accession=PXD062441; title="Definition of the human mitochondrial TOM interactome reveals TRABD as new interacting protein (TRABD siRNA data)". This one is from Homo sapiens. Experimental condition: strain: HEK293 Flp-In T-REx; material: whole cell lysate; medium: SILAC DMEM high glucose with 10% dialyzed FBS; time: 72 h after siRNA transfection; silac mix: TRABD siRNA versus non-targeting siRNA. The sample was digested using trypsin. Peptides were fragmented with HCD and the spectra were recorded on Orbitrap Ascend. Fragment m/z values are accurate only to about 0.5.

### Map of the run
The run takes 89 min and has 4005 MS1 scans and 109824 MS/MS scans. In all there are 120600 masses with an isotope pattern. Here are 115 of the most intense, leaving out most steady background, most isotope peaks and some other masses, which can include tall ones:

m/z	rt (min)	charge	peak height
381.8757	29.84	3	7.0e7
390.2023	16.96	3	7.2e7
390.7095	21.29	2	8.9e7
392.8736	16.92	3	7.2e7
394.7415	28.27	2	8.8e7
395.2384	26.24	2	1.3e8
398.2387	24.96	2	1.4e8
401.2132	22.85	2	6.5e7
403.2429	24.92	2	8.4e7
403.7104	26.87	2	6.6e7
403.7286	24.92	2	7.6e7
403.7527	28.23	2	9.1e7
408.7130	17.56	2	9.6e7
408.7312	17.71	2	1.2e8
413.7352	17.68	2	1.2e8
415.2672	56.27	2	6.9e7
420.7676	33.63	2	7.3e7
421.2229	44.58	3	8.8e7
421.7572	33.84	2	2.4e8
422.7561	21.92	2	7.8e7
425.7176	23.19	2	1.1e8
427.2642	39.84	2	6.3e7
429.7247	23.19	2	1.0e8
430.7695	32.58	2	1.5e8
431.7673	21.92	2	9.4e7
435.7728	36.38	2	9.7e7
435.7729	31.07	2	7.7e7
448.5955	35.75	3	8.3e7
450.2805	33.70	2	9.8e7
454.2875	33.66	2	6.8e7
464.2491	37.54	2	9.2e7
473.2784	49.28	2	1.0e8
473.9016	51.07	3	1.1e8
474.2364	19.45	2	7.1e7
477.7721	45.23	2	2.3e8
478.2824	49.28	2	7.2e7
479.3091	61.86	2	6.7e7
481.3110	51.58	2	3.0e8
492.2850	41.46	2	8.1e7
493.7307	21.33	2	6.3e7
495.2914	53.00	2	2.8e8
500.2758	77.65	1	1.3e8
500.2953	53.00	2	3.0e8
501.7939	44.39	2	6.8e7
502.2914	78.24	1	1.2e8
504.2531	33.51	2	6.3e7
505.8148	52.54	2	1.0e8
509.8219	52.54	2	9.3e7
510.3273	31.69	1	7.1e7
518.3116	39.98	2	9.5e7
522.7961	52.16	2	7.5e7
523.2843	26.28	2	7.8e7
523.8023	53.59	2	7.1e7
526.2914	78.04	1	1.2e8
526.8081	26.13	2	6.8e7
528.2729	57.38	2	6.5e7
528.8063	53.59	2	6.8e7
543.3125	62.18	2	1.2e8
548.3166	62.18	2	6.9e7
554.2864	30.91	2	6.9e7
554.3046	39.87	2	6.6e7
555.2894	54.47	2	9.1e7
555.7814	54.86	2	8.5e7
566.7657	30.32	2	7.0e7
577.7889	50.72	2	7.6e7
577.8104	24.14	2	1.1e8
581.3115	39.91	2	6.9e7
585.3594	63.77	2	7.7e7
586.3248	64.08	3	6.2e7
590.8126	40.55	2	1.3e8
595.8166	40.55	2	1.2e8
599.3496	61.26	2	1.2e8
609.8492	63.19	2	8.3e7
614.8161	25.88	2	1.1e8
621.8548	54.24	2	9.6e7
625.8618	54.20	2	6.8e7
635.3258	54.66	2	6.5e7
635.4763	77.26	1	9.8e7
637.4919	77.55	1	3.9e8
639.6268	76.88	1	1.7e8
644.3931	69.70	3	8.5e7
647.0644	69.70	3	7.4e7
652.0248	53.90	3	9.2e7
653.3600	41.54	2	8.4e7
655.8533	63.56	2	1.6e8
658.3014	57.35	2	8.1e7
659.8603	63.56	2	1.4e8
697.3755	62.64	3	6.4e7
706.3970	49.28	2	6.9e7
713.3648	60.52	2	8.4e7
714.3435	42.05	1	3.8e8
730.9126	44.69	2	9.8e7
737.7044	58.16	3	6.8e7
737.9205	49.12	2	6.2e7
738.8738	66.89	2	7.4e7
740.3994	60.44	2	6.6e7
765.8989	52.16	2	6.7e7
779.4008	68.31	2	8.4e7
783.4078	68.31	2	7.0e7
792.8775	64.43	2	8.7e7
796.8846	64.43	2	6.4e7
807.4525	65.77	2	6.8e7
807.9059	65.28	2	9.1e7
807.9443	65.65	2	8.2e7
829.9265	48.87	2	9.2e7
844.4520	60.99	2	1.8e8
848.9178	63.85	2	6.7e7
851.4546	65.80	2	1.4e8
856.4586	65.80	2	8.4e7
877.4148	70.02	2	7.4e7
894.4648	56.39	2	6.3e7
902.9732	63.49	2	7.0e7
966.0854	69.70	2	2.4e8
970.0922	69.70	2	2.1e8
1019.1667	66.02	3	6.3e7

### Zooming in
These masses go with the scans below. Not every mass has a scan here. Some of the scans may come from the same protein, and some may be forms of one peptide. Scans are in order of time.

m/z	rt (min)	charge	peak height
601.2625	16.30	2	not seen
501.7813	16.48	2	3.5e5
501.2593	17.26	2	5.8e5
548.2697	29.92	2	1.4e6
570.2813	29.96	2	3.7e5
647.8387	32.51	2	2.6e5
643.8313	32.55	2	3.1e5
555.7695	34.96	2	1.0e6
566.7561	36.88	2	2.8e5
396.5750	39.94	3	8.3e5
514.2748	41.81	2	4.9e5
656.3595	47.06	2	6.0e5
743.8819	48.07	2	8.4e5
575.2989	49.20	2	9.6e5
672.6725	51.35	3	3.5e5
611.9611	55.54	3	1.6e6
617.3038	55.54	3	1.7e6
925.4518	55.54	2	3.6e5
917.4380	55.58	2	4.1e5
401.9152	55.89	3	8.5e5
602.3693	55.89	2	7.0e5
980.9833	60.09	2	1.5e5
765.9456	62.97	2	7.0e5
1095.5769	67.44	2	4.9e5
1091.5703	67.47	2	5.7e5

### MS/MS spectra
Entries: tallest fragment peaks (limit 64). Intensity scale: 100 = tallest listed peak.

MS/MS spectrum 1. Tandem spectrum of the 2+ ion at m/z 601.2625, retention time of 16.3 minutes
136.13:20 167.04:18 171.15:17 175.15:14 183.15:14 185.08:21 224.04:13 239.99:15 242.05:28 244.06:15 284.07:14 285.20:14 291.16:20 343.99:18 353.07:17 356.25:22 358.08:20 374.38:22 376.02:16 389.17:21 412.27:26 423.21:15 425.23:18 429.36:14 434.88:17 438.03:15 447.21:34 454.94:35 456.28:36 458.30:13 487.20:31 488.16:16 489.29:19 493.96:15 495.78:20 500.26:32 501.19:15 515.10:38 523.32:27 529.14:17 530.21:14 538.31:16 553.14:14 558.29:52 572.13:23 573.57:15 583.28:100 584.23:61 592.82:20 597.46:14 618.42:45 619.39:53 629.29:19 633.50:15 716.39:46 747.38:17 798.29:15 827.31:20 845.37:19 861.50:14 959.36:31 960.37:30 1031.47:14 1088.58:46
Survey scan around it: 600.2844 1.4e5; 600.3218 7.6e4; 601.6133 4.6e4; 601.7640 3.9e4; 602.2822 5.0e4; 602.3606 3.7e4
Fragment annotation:
185.08  y1
500.26  y4
629.29  y5
716.39  y6
845.37  y7
423.21  y7(2+)
1031.47  y9
1088.58  y10
171.15  b2
167.04  y1-18
827.31  y7-18
224.04  b3-18 or y2-18
242.05  y2 or b3
Putative IDs:
1. LGADESEEEGR(+10.01) | confident, 99%
From: Nardilysin (NRDC, O43847)

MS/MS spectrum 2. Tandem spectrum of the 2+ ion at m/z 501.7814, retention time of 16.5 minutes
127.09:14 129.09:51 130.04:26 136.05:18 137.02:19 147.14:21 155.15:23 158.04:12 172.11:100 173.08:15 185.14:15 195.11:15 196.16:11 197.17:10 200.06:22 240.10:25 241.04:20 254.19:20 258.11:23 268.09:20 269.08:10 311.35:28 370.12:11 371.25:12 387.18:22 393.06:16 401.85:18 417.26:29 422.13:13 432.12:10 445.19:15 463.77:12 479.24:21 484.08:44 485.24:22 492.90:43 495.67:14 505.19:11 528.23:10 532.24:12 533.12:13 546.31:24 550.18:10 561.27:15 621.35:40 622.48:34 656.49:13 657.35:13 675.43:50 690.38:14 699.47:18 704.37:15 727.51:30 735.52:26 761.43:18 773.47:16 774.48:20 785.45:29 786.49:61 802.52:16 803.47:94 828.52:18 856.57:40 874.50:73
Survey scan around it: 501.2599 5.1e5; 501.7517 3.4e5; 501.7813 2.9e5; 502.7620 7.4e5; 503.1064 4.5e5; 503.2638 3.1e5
Fragment annotation:
147.14  y1
675.43  y6
803.47  y7
874.50  y8
200.06  b2
656.49  b6
727.51  b7
856.57  b8
129.09  y1-18
657.35  y6-18
785.45  y7-18
786.49  y7-17
172.11  a2
492.90  p-18(2+)
Putative IDs:
1. QAKKEAAEK | probable, 85%
From: Guanylate-binding protein 7 (GBP7, Q8N8V2)

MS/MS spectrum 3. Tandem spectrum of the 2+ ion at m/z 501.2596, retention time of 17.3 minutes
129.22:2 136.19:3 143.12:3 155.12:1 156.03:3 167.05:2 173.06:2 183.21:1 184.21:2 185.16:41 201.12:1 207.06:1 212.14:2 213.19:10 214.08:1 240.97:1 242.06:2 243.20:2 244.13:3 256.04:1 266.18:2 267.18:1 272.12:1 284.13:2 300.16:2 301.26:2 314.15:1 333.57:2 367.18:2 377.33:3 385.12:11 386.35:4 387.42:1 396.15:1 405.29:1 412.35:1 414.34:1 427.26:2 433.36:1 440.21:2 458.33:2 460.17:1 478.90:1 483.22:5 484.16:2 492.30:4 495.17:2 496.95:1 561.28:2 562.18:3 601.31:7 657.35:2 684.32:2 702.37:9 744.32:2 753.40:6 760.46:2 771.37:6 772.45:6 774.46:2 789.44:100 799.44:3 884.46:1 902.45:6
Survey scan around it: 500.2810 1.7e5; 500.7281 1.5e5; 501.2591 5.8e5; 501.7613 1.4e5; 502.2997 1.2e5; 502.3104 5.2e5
Fragment annotation:
385.12  y3
601.31  y5
301.26  y5(2+)
702.37  y6
789.44  y7
902.45  y8
213.19  b2
483.22  y4-17
771.37  y7-18
799.44  b8-18
185.16  y1 or a2
492.30  p-18(2+)
Putative IDs:
1. VISTTDAER(+10.01) | confident, 99%
From: Phosphoacetylglucosamine mutase (PGM3, O95394)

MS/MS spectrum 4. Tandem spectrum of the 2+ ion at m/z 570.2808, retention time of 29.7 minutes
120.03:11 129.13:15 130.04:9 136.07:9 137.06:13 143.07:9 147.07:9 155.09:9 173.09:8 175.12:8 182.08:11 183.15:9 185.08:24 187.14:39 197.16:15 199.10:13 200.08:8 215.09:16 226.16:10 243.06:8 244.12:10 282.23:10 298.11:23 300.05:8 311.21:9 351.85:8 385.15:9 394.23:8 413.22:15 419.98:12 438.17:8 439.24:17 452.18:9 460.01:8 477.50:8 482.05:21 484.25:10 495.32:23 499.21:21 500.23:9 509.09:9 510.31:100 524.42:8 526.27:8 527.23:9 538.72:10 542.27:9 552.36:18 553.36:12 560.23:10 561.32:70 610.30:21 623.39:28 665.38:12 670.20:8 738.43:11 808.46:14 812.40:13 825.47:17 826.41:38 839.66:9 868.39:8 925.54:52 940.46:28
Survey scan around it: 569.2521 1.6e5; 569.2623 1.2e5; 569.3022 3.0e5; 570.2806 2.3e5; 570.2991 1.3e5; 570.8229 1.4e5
Fragment annotation:
185.08  y1
300.05  y2
413.22  y3
510.31  y4
623.39  y5
738.43  y6
825.47  y7
940.46  y8
200.08  b2
808.46  y7-17
182.08  b2-18
298.11  b3-17
385.15  b4-17
499.21  b5-18
561.32  p-18(2+)
500.23  b5-18 iso1
Putative IDs:
1. QADSDIPLDR(+10.01) | confident, 99%
From: Large ribosomal subunit protein mL62 (MRPL58, Q14197)

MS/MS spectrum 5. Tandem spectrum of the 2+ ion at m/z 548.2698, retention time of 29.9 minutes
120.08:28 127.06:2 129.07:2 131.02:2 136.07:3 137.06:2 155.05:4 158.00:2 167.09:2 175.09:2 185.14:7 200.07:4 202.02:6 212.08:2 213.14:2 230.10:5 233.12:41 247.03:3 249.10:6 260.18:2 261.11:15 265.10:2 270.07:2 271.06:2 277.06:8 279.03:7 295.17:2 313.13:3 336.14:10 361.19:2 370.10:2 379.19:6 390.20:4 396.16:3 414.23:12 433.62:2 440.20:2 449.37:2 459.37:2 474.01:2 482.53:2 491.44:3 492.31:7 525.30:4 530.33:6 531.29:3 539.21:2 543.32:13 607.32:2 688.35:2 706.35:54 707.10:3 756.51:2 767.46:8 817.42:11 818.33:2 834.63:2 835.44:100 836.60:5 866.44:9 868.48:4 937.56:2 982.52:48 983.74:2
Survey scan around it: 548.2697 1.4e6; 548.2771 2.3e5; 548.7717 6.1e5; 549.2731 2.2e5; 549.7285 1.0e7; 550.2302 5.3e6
Fragment annotation:
185.14  y1
313.13  y2
414.23  y3
543.32  y4
706.35  y5
835.44  y6
982.52  y7
261.11  b2
390.20  b3
295.17  y2-18
396.16  y3-18
817.42  y6-18
233.12  a2
120.08  F immonium
136.07  Y immonium
836.60  y6 iso1
Putative IDs:
1. IFEYETQR(+10.01) | confident, 99%
From: Emerin (EMD, P50402)

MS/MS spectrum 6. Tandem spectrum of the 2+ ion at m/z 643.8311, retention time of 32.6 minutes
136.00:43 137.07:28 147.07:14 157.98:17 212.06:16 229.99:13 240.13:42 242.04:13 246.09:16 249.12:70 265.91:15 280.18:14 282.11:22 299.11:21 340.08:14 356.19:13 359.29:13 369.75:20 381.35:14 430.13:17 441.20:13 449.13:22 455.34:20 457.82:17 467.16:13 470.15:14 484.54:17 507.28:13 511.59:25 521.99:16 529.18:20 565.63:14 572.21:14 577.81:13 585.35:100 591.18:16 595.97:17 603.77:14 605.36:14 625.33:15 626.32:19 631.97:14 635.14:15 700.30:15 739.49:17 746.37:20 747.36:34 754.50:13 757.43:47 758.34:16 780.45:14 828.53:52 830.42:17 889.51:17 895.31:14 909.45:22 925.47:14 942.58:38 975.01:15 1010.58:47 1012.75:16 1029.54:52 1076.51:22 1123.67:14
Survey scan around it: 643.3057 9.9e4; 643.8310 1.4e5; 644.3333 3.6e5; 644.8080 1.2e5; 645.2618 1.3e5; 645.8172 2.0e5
Fragment annotation:
147.07  y1
246.09  y2
359.29  y3
585.35  y5
700.30  y6
757.43  y7
828.53  y8
942.58  y9
1029.54  y10
925.47  y9-17
240.13  b3-18
441.20  b5-18
635.14  p-18(2+)
758.34  y7 iso1
Putative IDs:
1. GSLSNAGDPEIVK | confident, 99%
From: Nardilysin (NRDC, O43847)

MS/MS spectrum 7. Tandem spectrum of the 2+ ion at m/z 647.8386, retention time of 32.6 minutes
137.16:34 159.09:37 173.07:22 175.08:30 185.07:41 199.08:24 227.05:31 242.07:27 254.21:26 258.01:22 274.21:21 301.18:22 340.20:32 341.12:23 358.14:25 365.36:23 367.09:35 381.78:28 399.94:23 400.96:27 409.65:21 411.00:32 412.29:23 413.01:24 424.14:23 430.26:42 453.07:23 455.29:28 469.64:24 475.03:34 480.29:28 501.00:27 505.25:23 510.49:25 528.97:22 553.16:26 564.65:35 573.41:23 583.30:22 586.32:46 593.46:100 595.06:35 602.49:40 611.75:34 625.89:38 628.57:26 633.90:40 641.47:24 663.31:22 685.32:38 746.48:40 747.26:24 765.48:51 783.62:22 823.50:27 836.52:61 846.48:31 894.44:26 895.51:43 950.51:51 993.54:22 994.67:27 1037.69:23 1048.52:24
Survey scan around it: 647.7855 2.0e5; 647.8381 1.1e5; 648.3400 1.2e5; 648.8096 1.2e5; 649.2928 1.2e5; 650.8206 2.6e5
Against scan 6, this peptide measures about 8.02 Da heavier. Shifted by that mass: scan 6's y2 to 254.21, y5 to 593.46, y7 to 765.48, y8 to 836.52, y9 to 950.51.
Fragment annotation:
254.21  y2
593.46  y5
765.48  y7
836.52  y8
950.51  y9
1037.69  y10
137.16  y1-18
Putative IDs:
1. GSLSNAGDPEIVK(+8.01) | confident, 99%
From: Nardilysin (NRDC, O43847)

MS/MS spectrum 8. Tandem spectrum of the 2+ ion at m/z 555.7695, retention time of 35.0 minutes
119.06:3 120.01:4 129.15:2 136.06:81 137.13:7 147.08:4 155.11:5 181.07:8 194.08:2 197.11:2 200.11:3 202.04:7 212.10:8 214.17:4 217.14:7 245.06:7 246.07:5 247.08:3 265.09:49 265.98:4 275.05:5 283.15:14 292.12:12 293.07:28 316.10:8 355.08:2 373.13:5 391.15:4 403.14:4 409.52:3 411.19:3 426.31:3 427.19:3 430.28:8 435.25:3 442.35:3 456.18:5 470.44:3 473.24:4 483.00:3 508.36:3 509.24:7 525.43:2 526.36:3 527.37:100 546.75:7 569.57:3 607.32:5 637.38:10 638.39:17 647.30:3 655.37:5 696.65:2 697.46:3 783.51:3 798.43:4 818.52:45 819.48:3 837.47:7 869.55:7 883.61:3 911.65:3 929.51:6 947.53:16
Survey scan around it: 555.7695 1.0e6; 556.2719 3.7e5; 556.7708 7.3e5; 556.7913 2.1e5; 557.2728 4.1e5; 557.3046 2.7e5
Fragment annotation:
155.11  y1
212.10  y2
283.15  y3
430.28  y4
527.37  y5
655.37  y6
818.52  y7
947.53  y8
293.07  b2
456.18  b3
637.38  y6-18
638.39  y6-17
929.51  y8-18
275.05  b2-18
265.09  a2
120.01  F immonium
819.48  y7 iso1
Putative IDs:
1. YEYQPFAGK(+8.01) | confident, 99%
From: WD repeat-containing protein 1 (WDR1, O75083)

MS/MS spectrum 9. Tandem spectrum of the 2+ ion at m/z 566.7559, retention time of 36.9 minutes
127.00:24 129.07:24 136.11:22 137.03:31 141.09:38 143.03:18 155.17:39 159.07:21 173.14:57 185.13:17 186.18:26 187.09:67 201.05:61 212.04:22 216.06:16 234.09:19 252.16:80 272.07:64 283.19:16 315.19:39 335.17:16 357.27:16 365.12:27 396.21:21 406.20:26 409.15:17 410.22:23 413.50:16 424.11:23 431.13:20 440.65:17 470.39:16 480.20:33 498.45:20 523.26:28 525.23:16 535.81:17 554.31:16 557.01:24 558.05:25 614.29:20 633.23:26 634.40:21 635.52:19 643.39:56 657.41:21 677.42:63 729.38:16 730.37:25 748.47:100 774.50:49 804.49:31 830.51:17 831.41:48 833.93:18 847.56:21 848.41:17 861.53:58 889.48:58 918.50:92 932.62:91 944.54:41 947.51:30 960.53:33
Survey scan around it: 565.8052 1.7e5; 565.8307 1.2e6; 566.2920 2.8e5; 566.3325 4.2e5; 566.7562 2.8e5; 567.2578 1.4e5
Fragment annotation:
155.17  y1
252.16  y2
480.20  y4
643.39  y5
774.50  y6
889.48  y7
960.53  y8
173.14  b2
216.06  a3
558.05  p-18(2+)
136.11  Y immonium
Putative IDs:
1. GDADMYDLPK(+8.01) | confident, 99%
From: Emerin (EMD, P50402)

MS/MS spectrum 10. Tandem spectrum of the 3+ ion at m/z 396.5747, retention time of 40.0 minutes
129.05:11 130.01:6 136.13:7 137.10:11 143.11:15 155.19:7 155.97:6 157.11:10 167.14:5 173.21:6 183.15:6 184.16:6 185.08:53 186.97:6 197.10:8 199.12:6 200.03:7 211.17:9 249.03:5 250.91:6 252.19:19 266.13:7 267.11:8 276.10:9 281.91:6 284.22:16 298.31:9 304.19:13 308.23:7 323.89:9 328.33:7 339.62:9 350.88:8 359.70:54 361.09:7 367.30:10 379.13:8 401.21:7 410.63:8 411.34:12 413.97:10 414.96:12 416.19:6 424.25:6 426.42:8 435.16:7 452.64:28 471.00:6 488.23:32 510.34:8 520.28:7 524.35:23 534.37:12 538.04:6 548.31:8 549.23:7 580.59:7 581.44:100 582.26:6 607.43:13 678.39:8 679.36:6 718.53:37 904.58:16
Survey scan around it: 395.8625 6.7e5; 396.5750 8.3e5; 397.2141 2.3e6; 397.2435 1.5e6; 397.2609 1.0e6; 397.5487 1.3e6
Fragment annotation:
185.08  y1
298.31  y2
411.34  y3
524.35  y4
581.44  y5
718.53  y6
359.70  y6(2+)
424.25  y7(2+)
904.58  y8
452.64  y8(2+)
488.23  y9(2+)
538.04  y10(2+)
284.22  b3
607.43  b6
304.19  b6(2+)
167.14  y1-18
266.13  b3-18
323.89  b7-18(2+)
582.26  y5 iso1
Putative IDs:
1. LVAGEHGLIIR(+10.01) | confident, 99%
From: Nardilysin (NRDC, O43847)

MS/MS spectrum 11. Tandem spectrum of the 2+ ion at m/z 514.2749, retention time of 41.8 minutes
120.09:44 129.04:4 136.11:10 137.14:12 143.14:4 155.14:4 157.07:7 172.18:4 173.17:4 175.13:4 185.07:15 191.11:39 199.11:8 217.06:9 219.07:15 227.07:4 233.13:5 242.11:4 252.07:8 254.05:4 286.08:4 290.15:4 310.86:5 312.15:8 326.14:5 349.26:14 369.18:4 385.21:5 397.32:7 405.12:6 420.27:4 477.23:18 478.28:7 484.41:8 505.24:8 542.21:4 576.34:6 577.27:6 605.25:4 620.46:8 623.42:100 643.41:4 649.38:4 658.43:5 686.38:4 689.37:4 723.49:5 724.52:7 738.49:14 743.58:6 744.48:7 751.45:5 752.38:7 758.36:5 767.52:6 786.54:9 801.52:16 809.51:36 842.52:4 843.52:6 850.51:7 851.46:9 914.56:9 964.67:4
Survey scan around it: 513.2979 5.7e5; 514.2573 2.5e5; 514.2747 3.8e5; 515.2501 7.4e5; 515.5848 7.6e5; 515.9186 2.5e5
Fragment annotation:
185.07  y1
397.32  y3
623.42  y5
738.49  y6
809.51  y7
219.07  b2
290.15  b3
405.12  b4
843.52  b8
191.11  a2
120.09  F immonium
Putative IDs:
1. AFADPEVLR(+10.01) | confident, 99%
From: Ankyrin repeat domain-containing protein 17 (ANKRD17, O75179) (or a close relative)

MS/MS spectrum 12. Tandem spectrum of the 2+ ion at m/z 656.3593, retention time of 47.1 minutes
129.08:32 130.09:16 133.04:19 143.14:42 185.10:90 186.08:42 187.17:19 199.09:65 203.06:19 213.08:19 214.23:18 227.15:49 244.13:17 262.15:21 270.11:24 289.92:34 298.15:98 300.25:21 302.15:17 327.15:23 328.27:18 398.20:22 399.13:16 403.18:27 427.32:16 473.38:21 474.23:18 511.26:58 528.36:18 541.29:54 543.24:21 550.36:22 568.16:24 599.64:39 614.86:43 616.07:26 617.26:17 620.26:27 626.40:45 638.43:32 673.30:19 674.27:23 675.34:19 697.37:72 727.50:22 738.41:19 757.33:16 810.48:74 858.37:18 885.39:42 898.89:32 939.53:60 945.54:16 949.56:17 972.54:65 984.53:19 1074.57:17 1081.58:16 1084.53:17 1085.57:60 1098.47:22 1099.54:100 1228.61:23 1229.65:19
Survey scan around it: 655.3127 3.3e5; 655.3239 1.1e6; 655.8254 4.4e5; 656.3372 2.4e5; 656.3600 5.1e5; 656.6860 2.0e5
Fragment annotation:
185.10  y1
298.15  y2
541.29  y5
885.39  y9
972.54  y10
1085.57  y11
543.24  y11(2+)
227.15  b2
427.32  b4
199.09  a2
Putative IDs:
1. LLLSGTADGADLR(+10.01) | confident, 99%
From: Ankyrin repeat domain-containing protein 17 (ANKRD17, O75179)

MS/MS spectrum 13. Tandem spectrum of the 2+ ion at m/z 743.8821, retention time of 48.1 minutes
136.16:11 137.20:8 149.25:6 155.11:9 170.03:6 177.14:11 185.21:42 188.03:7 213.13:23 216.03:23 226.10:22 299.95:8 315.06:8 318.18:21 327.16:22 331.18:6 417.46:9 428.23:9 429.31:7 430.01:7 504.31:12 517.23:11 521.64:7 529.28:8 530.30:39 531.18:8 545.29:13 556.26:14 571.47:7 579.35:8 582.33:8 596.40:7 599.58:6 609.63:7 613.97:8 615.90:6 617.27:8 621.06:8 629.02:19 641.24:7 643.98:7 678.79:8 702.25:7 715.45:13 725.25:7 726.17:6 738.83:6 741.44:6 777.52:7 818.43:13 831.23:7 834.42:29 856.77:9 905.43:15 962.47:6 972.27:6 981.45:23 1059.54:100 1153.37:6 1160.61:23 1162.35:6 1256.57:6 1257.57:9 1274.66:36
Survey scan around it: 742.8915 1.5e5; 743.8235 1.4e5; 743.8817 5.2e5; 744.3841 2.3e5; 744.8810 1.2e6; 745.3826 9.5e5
Fragment annotation:
155.11  y1
318.18  y2
504.31  y3
617.27  y4
777.52  y5
834.42  y6
962.47  y7
1059.54  y8
530.30  y8(2+)
1160.61  y9
1274.66  y10
213.13  b2
327.16  b3
428.23  b4
1256.57  y10-18
1257.57  y10-17
629.02  y10-18(2+)
185.21  a2
136.16  Y immonium
Putative IDs:
1. IVNTPQGC(+57.02)LWYK(+8.01) | confident, 99%
From: Nardilysin (NRDC, O43847)

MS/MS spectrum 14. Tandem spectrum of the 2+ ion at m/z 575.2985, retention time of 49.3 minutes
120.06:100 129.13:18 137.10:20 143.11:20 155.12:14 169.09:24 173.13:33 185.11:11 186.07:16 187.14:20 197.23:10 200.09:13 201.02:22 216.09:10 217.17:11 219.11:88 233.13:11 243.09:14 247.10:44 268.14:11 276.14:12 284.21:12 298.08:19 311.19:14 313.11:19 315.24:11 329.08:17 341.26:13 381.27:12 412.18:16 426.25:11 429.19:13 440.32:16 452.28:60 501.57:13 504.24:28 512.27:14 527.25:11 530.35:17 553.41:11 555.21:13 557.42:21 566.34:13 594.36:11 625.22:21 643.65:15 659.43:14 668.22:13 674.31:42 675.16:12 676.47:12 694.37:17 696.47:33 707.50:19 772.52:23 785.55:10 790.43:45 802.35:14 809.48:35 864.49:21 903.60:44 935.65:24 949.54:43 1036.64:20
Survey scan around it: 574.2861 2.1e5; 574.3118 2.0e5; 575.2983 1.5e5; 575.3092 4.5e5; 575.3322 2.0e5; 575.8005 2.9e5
Fragment annotation:
185.11  y1
313.11  y2
412.18  y3
527.25  y4
674.31  y5
802.35  y6
949.54  y7
201.02  b2
173.13  a2
566.34  p-18(2+)
120.06  F immonium
675.16  y5 iso1
Putative IDs:
1. TVFQFDVQR(+10.01) | confident, 99%
From: Nardilysin (NRDC, O43847)

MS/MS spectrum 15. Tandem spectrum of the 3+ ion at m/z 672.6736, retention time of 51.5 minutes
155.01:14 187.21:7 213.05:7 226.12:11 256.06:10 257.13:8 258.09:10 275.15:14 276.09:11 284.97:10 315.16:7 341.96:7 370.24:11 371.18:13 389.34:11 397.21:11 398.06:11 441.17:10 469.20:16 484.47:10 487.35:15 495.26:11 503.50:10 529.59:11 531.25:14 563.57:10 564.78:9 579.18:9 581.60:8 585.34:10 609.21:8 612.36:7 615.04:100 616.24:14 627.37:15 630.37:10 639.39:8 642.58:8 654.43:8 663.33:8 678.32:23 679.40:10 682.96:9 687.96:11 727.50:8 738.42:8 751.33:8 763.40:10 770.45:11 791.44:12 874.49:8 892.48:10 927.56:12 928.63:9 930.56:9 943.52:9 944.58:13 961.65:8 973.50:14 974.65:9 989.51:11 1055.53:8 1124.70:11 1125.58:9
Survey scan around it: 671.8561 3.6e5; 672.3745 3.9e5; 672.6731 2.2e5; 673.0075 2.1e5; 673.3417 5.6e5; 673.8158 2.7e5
Fragment annotation:
155.01  y1
487.35  y4
961.65  y8
1124.70  y9
371.18  b3
531.25  b4
678.32  b5
791.44  b6
892.48  b7
1055.53  b8
943.52  y8-18
627.37  b10-18(2+)
763.40  a6
679.40  b5 iso1
1125.58  y9 iso1
Putative IDs:
1. R(+10.01)GFC(+57.02)FITYTDEEPVK(+8.01)K(+8.01) | confident, 99%
From: Heterogeneous nuclear ribonucleoprotein D-like (HNRNPDL, O14979)

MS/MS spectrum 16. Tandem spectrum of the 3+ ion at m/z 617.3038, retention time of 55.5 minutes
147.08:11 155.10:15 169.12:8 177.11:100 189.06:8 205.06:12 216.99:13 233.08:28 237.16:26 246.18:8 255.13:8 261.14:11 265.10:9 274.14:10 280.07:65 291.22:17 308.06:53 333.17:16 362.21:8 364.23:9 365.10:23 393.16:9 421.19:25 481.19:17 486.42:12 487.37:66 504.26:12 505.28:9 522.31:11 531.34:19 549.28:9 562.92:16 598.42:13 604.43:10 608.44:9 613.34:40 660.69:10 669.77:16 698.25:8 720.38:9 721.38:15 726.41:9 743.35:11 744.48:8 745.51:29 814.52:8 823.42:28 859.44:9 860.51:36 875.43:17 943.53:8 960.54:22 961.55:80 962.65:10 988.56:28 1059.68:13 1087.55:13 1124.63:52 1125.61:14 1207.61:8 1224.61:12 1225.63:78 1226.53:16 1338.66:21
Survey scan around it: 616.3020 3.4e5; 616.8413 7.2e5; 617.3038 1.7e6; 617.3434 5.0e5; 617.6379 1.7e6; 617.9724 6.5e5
Against scan 15, this peptide measures about 166.11 Da lighter. Shared peaks include that scan's y1, y4, y8 and y9. Shifted by that mass: that scan's b3 to 205.06 (b2 here), b4 to 365.10 (b3 here), b7 to 726.41 (b6 here).
Fragment annotation:
155.10  y1
291.22  y2
487.37  y4
745.51  y6
860.51  y7
961.55  y8
481.19  y8(2+)
1124.63  y9
562.92  y9(2+)
1225.63  y10
613.34  y10(2+)
1338.66  y11
669.77  y11(2+)
743.35  y12(2+)
823.42  y13(2+)
205.06  b2
365.10  b3
726.41  b6
943.53  y8-18
1207.61  y10-18
604.43  y10-18(2+)
814.52  y13-18(2+)
177.11  a2
598.42  y5-18 or y14(3+)
962.65  y8 iso1
1125.61  y9 iso1
1226.53  y10 iso1
Putative IDs:
1. GFC(+57.02)FITYTDEEPVK(+8.01)K(+8.01) | confident, 99%
From: Heterogeneous nuclear ribonucleoprotein D-like (HNRNPDL, O14979)

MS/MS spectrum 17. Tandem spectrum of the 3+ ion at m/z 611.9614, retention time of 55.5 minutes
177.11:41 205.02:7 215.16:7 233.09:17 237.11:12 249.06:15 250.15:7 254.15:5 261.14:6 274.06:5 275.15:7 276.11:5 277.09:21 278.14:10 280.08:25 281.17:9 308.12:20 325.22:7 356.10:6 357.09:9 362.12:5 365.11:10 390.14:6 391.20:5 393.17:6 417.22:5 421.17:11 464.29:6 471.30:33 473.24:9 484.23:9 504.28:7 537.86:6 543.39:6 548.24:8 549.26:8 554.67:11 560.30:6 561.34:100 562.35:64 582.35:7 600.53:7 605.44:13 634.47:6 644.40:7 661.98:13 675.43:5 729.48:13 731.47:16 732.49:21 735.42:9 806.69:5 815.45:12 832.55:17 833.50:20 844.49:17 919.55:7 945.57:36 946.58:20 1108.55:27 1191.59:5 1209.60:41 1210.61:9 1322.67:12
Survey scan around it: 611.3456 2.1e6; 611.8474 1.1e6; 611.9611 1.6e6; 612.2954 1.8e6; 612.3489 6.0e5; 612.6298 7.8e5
Relative to scan 16, the neutral mass is about 16.03 Da lighter. Recurring here: that scan's b2 and b3. Shifted by that mass, divided by the ion's charge: that scan's y2 to 275.15, y4 to 471.30, y6 to 729.48, y8 to 945.57, y8(2+) to 473.24.
Fragment annotation:
275.15  y2
471.30  y4
729.48  y6
945.57  y8
473.24  y8(2+)
1108.55  y9
554.67  y9(2+)
1209.60  y10
605.44  y10(2+)
1322.67  y11
661.98  y11(2+)
735.42  y12(2+)
815.45  y13(2+)
205.02  b2
365.11  b3
582.35  y5-18
464.29  y8-18(2+)
1191.59  y10-18
177.11  a2
484.23  a4
844.49  y7 or b14(2+)
946.58  y8 iso1
1210.61  y10 iso1
Putative IDs:
1. GFC(+57.02)FITYTDEEPVKK | confident, 99%
From: Heterogeneous nuclear ribonucleoprotein D-like (HNRNPDL, O14979)

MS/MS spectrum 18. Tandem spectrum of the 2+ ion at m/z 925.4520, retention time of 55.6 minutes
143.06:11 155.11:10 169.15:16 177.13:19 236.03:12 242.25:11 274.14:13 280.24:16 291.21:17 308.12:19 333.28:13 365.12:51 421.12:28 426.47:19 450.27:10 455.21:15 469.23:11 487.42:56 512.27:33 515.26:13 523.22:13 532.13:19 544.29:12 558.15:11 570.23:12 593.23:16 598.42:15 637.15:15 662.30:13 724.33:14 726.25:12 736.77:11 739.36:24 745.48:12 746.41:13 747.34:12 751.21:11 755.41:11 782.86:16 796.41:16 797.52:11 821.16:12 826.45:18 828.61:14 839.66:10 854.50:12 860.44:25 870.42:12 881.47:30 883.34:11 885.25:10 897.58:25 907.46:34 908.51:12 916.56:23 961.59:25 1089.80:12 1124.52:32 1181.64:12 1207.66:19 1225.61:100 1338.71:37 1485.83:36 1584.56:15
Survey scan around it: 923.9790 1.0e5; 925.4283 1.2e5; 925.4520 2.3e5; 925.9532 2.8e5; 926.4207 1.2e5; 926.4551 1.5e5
The same neutral mass as scan 16, in a different charge state and at about the same time. Shared peaks include that scan's y2, y4, y6, y7, y8, y9, y10 and y11.
Fragment annotation:
155.11  y1
291.21  y2
487.42  y4
745.48  y6
860.44  y7
961.59  y8
1124.52  y9
1225.61  y10
1338.71  y11
1485.83  y12
365.12  b3
512.27  b4
726.25  b6
274.14  y2-17
598.42  y5-18
1207.66  y10-18
177.13  a2
916.56  p-18(2+)
Putative IDs:
1. GFC(+57.02)FITYTDEEPVK(+8.01)K(+8.01) | confident, 99%
From: Heterogeneous nuclear ribonucleoprotein D-like (HNRNPDL, O14979)

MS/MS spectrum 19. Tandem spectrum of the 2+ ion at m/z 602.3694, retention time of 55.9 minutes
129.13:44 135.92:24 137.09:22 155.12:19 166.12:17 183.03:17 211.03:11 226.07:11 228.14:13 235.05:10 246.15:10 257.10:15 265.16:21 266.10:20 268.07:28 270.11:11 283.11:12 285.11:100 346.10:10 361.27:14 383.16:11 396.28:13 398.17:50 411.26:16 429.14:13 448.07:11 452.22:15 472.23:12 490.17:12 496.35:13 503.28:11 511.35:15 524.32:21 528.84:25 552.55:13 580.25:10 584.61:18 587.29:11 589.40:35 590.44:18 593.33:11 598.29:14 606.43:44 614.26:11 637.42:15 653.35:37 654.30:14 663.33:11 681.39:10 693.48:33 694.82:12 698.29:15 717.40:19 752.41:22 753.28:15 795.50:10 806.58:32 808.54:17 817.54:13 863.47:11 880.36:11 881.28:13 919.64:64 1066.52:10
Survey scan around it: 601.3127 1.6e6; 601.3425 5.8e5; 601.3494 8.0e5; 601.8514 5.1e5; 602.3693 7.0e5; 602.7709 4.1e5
Fragment annotation:
155.12  y1
283.11  y2
396.28  y3
606.43  y5
693.48  y6
806.58  y7
919.64  y8
528.84  y9(2+)
285.11  b2
398.17  b3
511.35  b4
598.29  b5
808.54  b7
265.16  y2-18
589.40  y5-17
257.10  a2
593.33  p-18(2+)
590.44  y5-17 iso1
Putative IDs:
1. FHLISPLIQK(+8.01) | confident, 99%
From: Nardilysin (NRDC, O43847)

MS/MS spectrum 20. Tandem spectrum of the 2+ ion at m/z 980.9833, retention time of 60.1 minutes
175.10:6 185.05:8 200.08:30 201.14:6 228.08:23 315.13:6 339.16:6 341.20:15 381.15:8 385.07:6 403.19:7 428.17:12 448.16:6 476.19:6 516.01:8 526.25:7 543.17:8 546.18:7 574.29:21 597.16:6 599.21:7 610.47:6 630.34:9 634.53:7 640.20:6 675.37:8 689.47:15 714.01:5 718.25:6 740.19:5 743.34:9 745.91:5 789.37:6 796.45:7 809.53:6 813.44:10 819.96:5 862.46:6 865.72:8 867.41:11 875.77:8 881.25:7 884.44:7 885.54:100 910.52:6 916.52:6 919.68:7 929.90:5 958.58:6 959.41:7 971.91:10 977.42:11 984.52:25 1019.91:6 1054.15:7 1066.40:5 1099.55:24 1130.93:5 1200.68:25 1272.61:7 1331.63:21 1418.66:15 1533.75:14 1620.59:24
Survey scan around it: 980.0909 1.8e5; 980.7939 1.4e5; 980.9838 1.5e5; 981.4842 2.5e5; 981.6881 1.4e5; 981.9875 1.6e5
Fragment annotation:
175.10  y1
574.29  y6
689.47  y7
885.54  y9
984.52  y10
1099.55  y11
1200.68  y12
1331.63  y13
1418.66  y14
1533.75  y15
1620.59  y16
228.08  b2
341.20  b3
428.17  b4
543.17  b5
630.34  b6
862.46  b8
977.42  b9
1272.61  b12
526.25  b5-17
743.34  b7-18
959.41  b9-18
200.08  a2
867.41  y9-18 or y17(2+)
971.91  p-18(2+)
Putative IDs:
1. (+57.02)-GLLSDSMTDVPVDTGVAAR | likely, 70%
From: Tumor protein D54 (TPD52L2, O43399), if the peptide is right

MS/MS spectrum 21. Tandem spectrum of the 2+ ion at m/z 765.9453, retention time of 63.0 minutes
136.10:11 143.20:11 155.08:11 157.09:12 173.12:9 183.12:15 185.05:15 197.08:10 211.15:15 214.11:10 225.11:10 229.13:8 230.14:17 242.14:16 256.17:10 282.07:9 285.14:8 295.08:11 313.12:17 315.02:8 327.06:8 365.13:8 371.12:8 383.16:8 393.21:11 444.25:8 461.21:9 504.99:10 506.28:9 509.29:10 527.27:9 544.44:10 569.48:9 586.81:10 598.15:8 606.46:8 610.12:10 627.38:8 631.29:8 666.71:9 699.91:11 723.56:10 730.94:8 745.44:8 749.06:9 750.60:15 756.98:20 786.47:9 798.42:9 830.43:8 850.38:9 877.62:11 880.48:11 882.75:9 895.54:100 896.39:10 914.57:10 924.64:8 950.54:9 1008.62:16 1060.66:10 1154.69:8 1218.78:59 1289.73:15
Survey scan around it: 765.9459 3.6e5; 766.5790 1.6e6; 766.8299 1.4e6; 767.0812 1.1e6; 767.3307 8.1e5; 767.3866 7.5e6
Fragment annotation:
185.05  y1
256.17  y2
527.27  y5
598.15  y6
798.42  y8
895.54  y9
1008.62  y10
504.99  y10(2+)
1218.78  y12
610.12  y12(2+)
1289.73  y13
242.14  b2
313.12  b3
509.29  y5-18
225.11  b2-17
295.08  b3-18
393.21  b4-17
506.28  b5-17
214.11  a2
285.14  a3
756.98  p-18(2+)
896.39  y9 iso1
Putative IDs:
1. QLAPLLPSLAPSSAR(+10.01) | confident, 99%
From: Heterogeneous nuclear ribonucleoprotein D-like (HNRNPDL, O14979)

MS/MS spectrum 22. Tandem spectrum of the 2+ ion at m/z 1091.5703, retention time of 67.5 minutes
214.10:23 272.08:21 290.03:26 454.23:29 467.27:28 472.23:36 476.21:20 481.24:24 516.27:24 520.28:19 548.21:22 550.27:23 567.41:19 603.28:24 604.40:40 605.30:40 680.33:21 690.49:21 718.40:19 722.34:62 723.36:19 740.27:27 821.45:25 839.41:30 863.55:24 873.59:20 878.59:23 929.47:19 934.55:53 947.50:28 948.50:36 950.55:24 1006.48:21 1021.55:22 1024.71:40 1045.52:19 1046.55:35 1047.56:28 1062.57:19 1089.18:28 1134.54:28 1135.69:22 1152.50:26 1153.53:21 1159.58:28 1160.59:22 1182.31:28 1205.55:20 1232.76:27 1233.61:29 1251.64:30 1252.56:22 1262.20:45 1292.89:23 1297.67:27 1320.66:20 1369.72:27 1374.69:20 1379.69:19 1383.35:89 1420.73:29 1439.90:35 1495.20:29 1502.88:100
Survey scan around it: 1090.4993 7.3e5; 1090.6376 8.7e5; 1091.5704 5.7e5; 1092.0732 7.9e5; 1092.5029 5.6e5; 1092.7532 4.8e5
Fragment annotation:
863.55  y8
950.55  y9
1021.55  y10
1205.55  y12
603.28  y12(2+)
1292.89  y13
1502.88  y15
214.10  b2
680.33  b6
1232.76  b12
873.59  b8-17
Putative IDs:
1. NVSDYTPLSLAASGGYVNIIK | probable, 90%
From: Ankyrin repeat domain-containing protein 17 (ANKRD17, O75179) (or a close relative)

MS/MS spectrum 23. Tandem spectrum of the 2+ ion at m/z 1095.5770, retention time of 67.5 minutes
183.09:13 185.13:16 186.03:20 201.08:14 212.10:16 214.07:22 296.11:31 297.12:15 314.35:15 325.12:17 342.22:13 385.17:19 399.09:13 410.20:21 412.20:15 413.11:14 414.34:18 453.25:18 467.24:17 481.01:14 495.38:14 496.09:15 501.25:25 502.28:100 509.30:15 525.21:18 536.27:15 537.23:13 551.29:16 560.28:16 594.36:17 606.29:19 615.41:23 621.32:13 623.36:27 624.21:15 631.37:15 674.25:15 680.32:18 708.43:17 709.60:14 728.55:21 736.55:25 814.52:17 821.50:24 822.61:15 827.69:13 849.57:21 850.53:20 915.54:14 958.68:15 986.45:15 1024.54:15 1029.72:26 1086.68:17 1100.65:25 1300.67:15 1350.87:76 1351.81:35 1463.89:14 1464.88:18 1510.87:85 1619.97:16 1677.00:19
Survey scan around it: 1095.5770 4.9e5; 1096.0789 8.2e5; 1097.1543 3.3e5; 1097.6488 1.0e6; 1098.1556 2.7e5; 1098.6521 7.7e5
Compared with scan 22, the neutral mass is about 8.01 Da heavier. Recurring here: that scan's b2 and b6. Moved by the same mass: that scan's y9 to 958.68, y13 to 1300.67, y15 to 1510.87.
Fragment annotation:
495.38  y4
594.36  y5
814.52  y7
958.68  y9
1100.65  y11
1300.67  y13
1510.87  y15
214.07  b2
680.32  b6
399.09  b4-17
551.29  a5
1029.72  y10 or y20-18(2+)
1086.68  p-18(2+)
Putative IDs:
1. NVSDYTPLSLAASGGYVNIIK(+8.01) | probable, 90%
From: Ankyrin repeat domain-containing protein 17 (ANKRD17, O75179) (or a close relative)

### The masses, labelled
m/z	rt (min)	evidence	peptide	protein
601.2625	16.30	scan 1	LGADESEEEGR(+10.01)	NRDC
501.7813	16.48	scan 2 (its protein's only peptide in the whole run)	QAKKEAAEK	GBP7 (rests on one peptide)
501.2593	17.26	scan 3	VISTTDAER(+10.01)	PGM3
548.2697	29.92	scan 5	IFEYETQR(+10.01)	EMD
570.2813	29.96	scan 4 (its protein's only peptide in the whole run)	QADSDIPLDR(+10.01)	MRPL58 (rests on one peptide)
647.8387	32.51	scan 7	GSLSNAGDPEIVK(+8.01)	NRDC
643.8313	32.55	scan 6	GSLSNAGDPEIVK	NRDC
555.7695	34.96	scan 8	YEYQPFAGK(+8.01)	WDR1
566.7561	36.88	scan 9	GDADMYDLPK(+8.01)	EMD
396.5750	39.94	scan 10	LVAGEHGLIIR(+10.01)	NRDC
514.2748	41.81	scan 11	AFADPEVLR(+10.01)	ANKRD17 (or a close relative)
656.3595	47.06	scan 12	LLLSGTADGADLR(+10.01)	ANKRD17
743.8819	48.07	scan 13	IVNTPQGC(+57.02)LWYK(+8.01)	NRDC
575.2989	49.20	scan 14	TVFQFDVQR(+10.01)	NRDC
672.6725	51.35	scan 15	R(+10.01)GFC(+57.02)FITYTDEEPVK(+8.01)K(+8.01)	HNRNPDL
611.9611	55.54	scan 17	GFC(+57.02)FITYTDEEPVKK	HNRNPDL
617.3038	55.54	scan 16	GFC(+57.02)FITYTDEEPVK(+8.01)K(+8.01)	HNRNPDL
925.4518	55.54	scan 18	GFC(+57.02)FITYTDEEPVK(+8.01)K(+8.01)	HNRNPDL
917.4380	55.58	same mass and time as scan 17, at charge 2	GFC(+57.02)FITYTDEEPVKK	HNRNPDL
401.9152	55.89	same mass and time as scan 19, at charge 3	FHLISPLIQK(+8.01)	NRDC
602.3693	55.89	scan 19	FHLISPLIQK(+8.01)	NRDC
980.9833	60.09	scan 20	(+57.02)-GLLSDSMTDVPVDTGVAAR (uncertain)	TPD52L2, if the peptide is right
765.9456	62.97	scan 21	QLAPLLPSLAPSSAR(+10.01)	HNRNPDL
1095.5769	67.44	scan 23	NVSDYTPLSLAASGGYVNIIK(+8.01)	ANKRD17 (or a close relative)
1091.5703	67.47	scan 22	NVSDYTPLSLAASGGYVNIIK	ANKRD17 (or a close relative)

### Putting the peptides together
- Scans 1, 6, 7, 10, 13, 14 and 19: 6 peptides of Nardilysin (NRDC, O43847). These scans cover residues 81-91, 93-105, 272-280, 683-694, 708-717 and 752-762 of its 1151 residues.
- Scans 5 and 9: 2 peptides of Emerin (EMD, P50402). These scans cover residues 38-45 and 69-78 of its 254 residues.
- Scans 11, 12, 22 and 23: 3 peptides of Ankyrin repeat domain-containing protein 17 (ANKRD17, O75179). These scans cover residues 153-165, 194-202 and 1180-1200 of its 2603 residues. 2 of the peptides could also come from a close relative.
- Scans 15, 16, 17, 18 and 21: 3 peptides of Heterogeneous nuclear ribonucleoprotein D-like (HNRNPDL, O14979). These scans cover residues 37-51 and 274-289 of its 420 residues.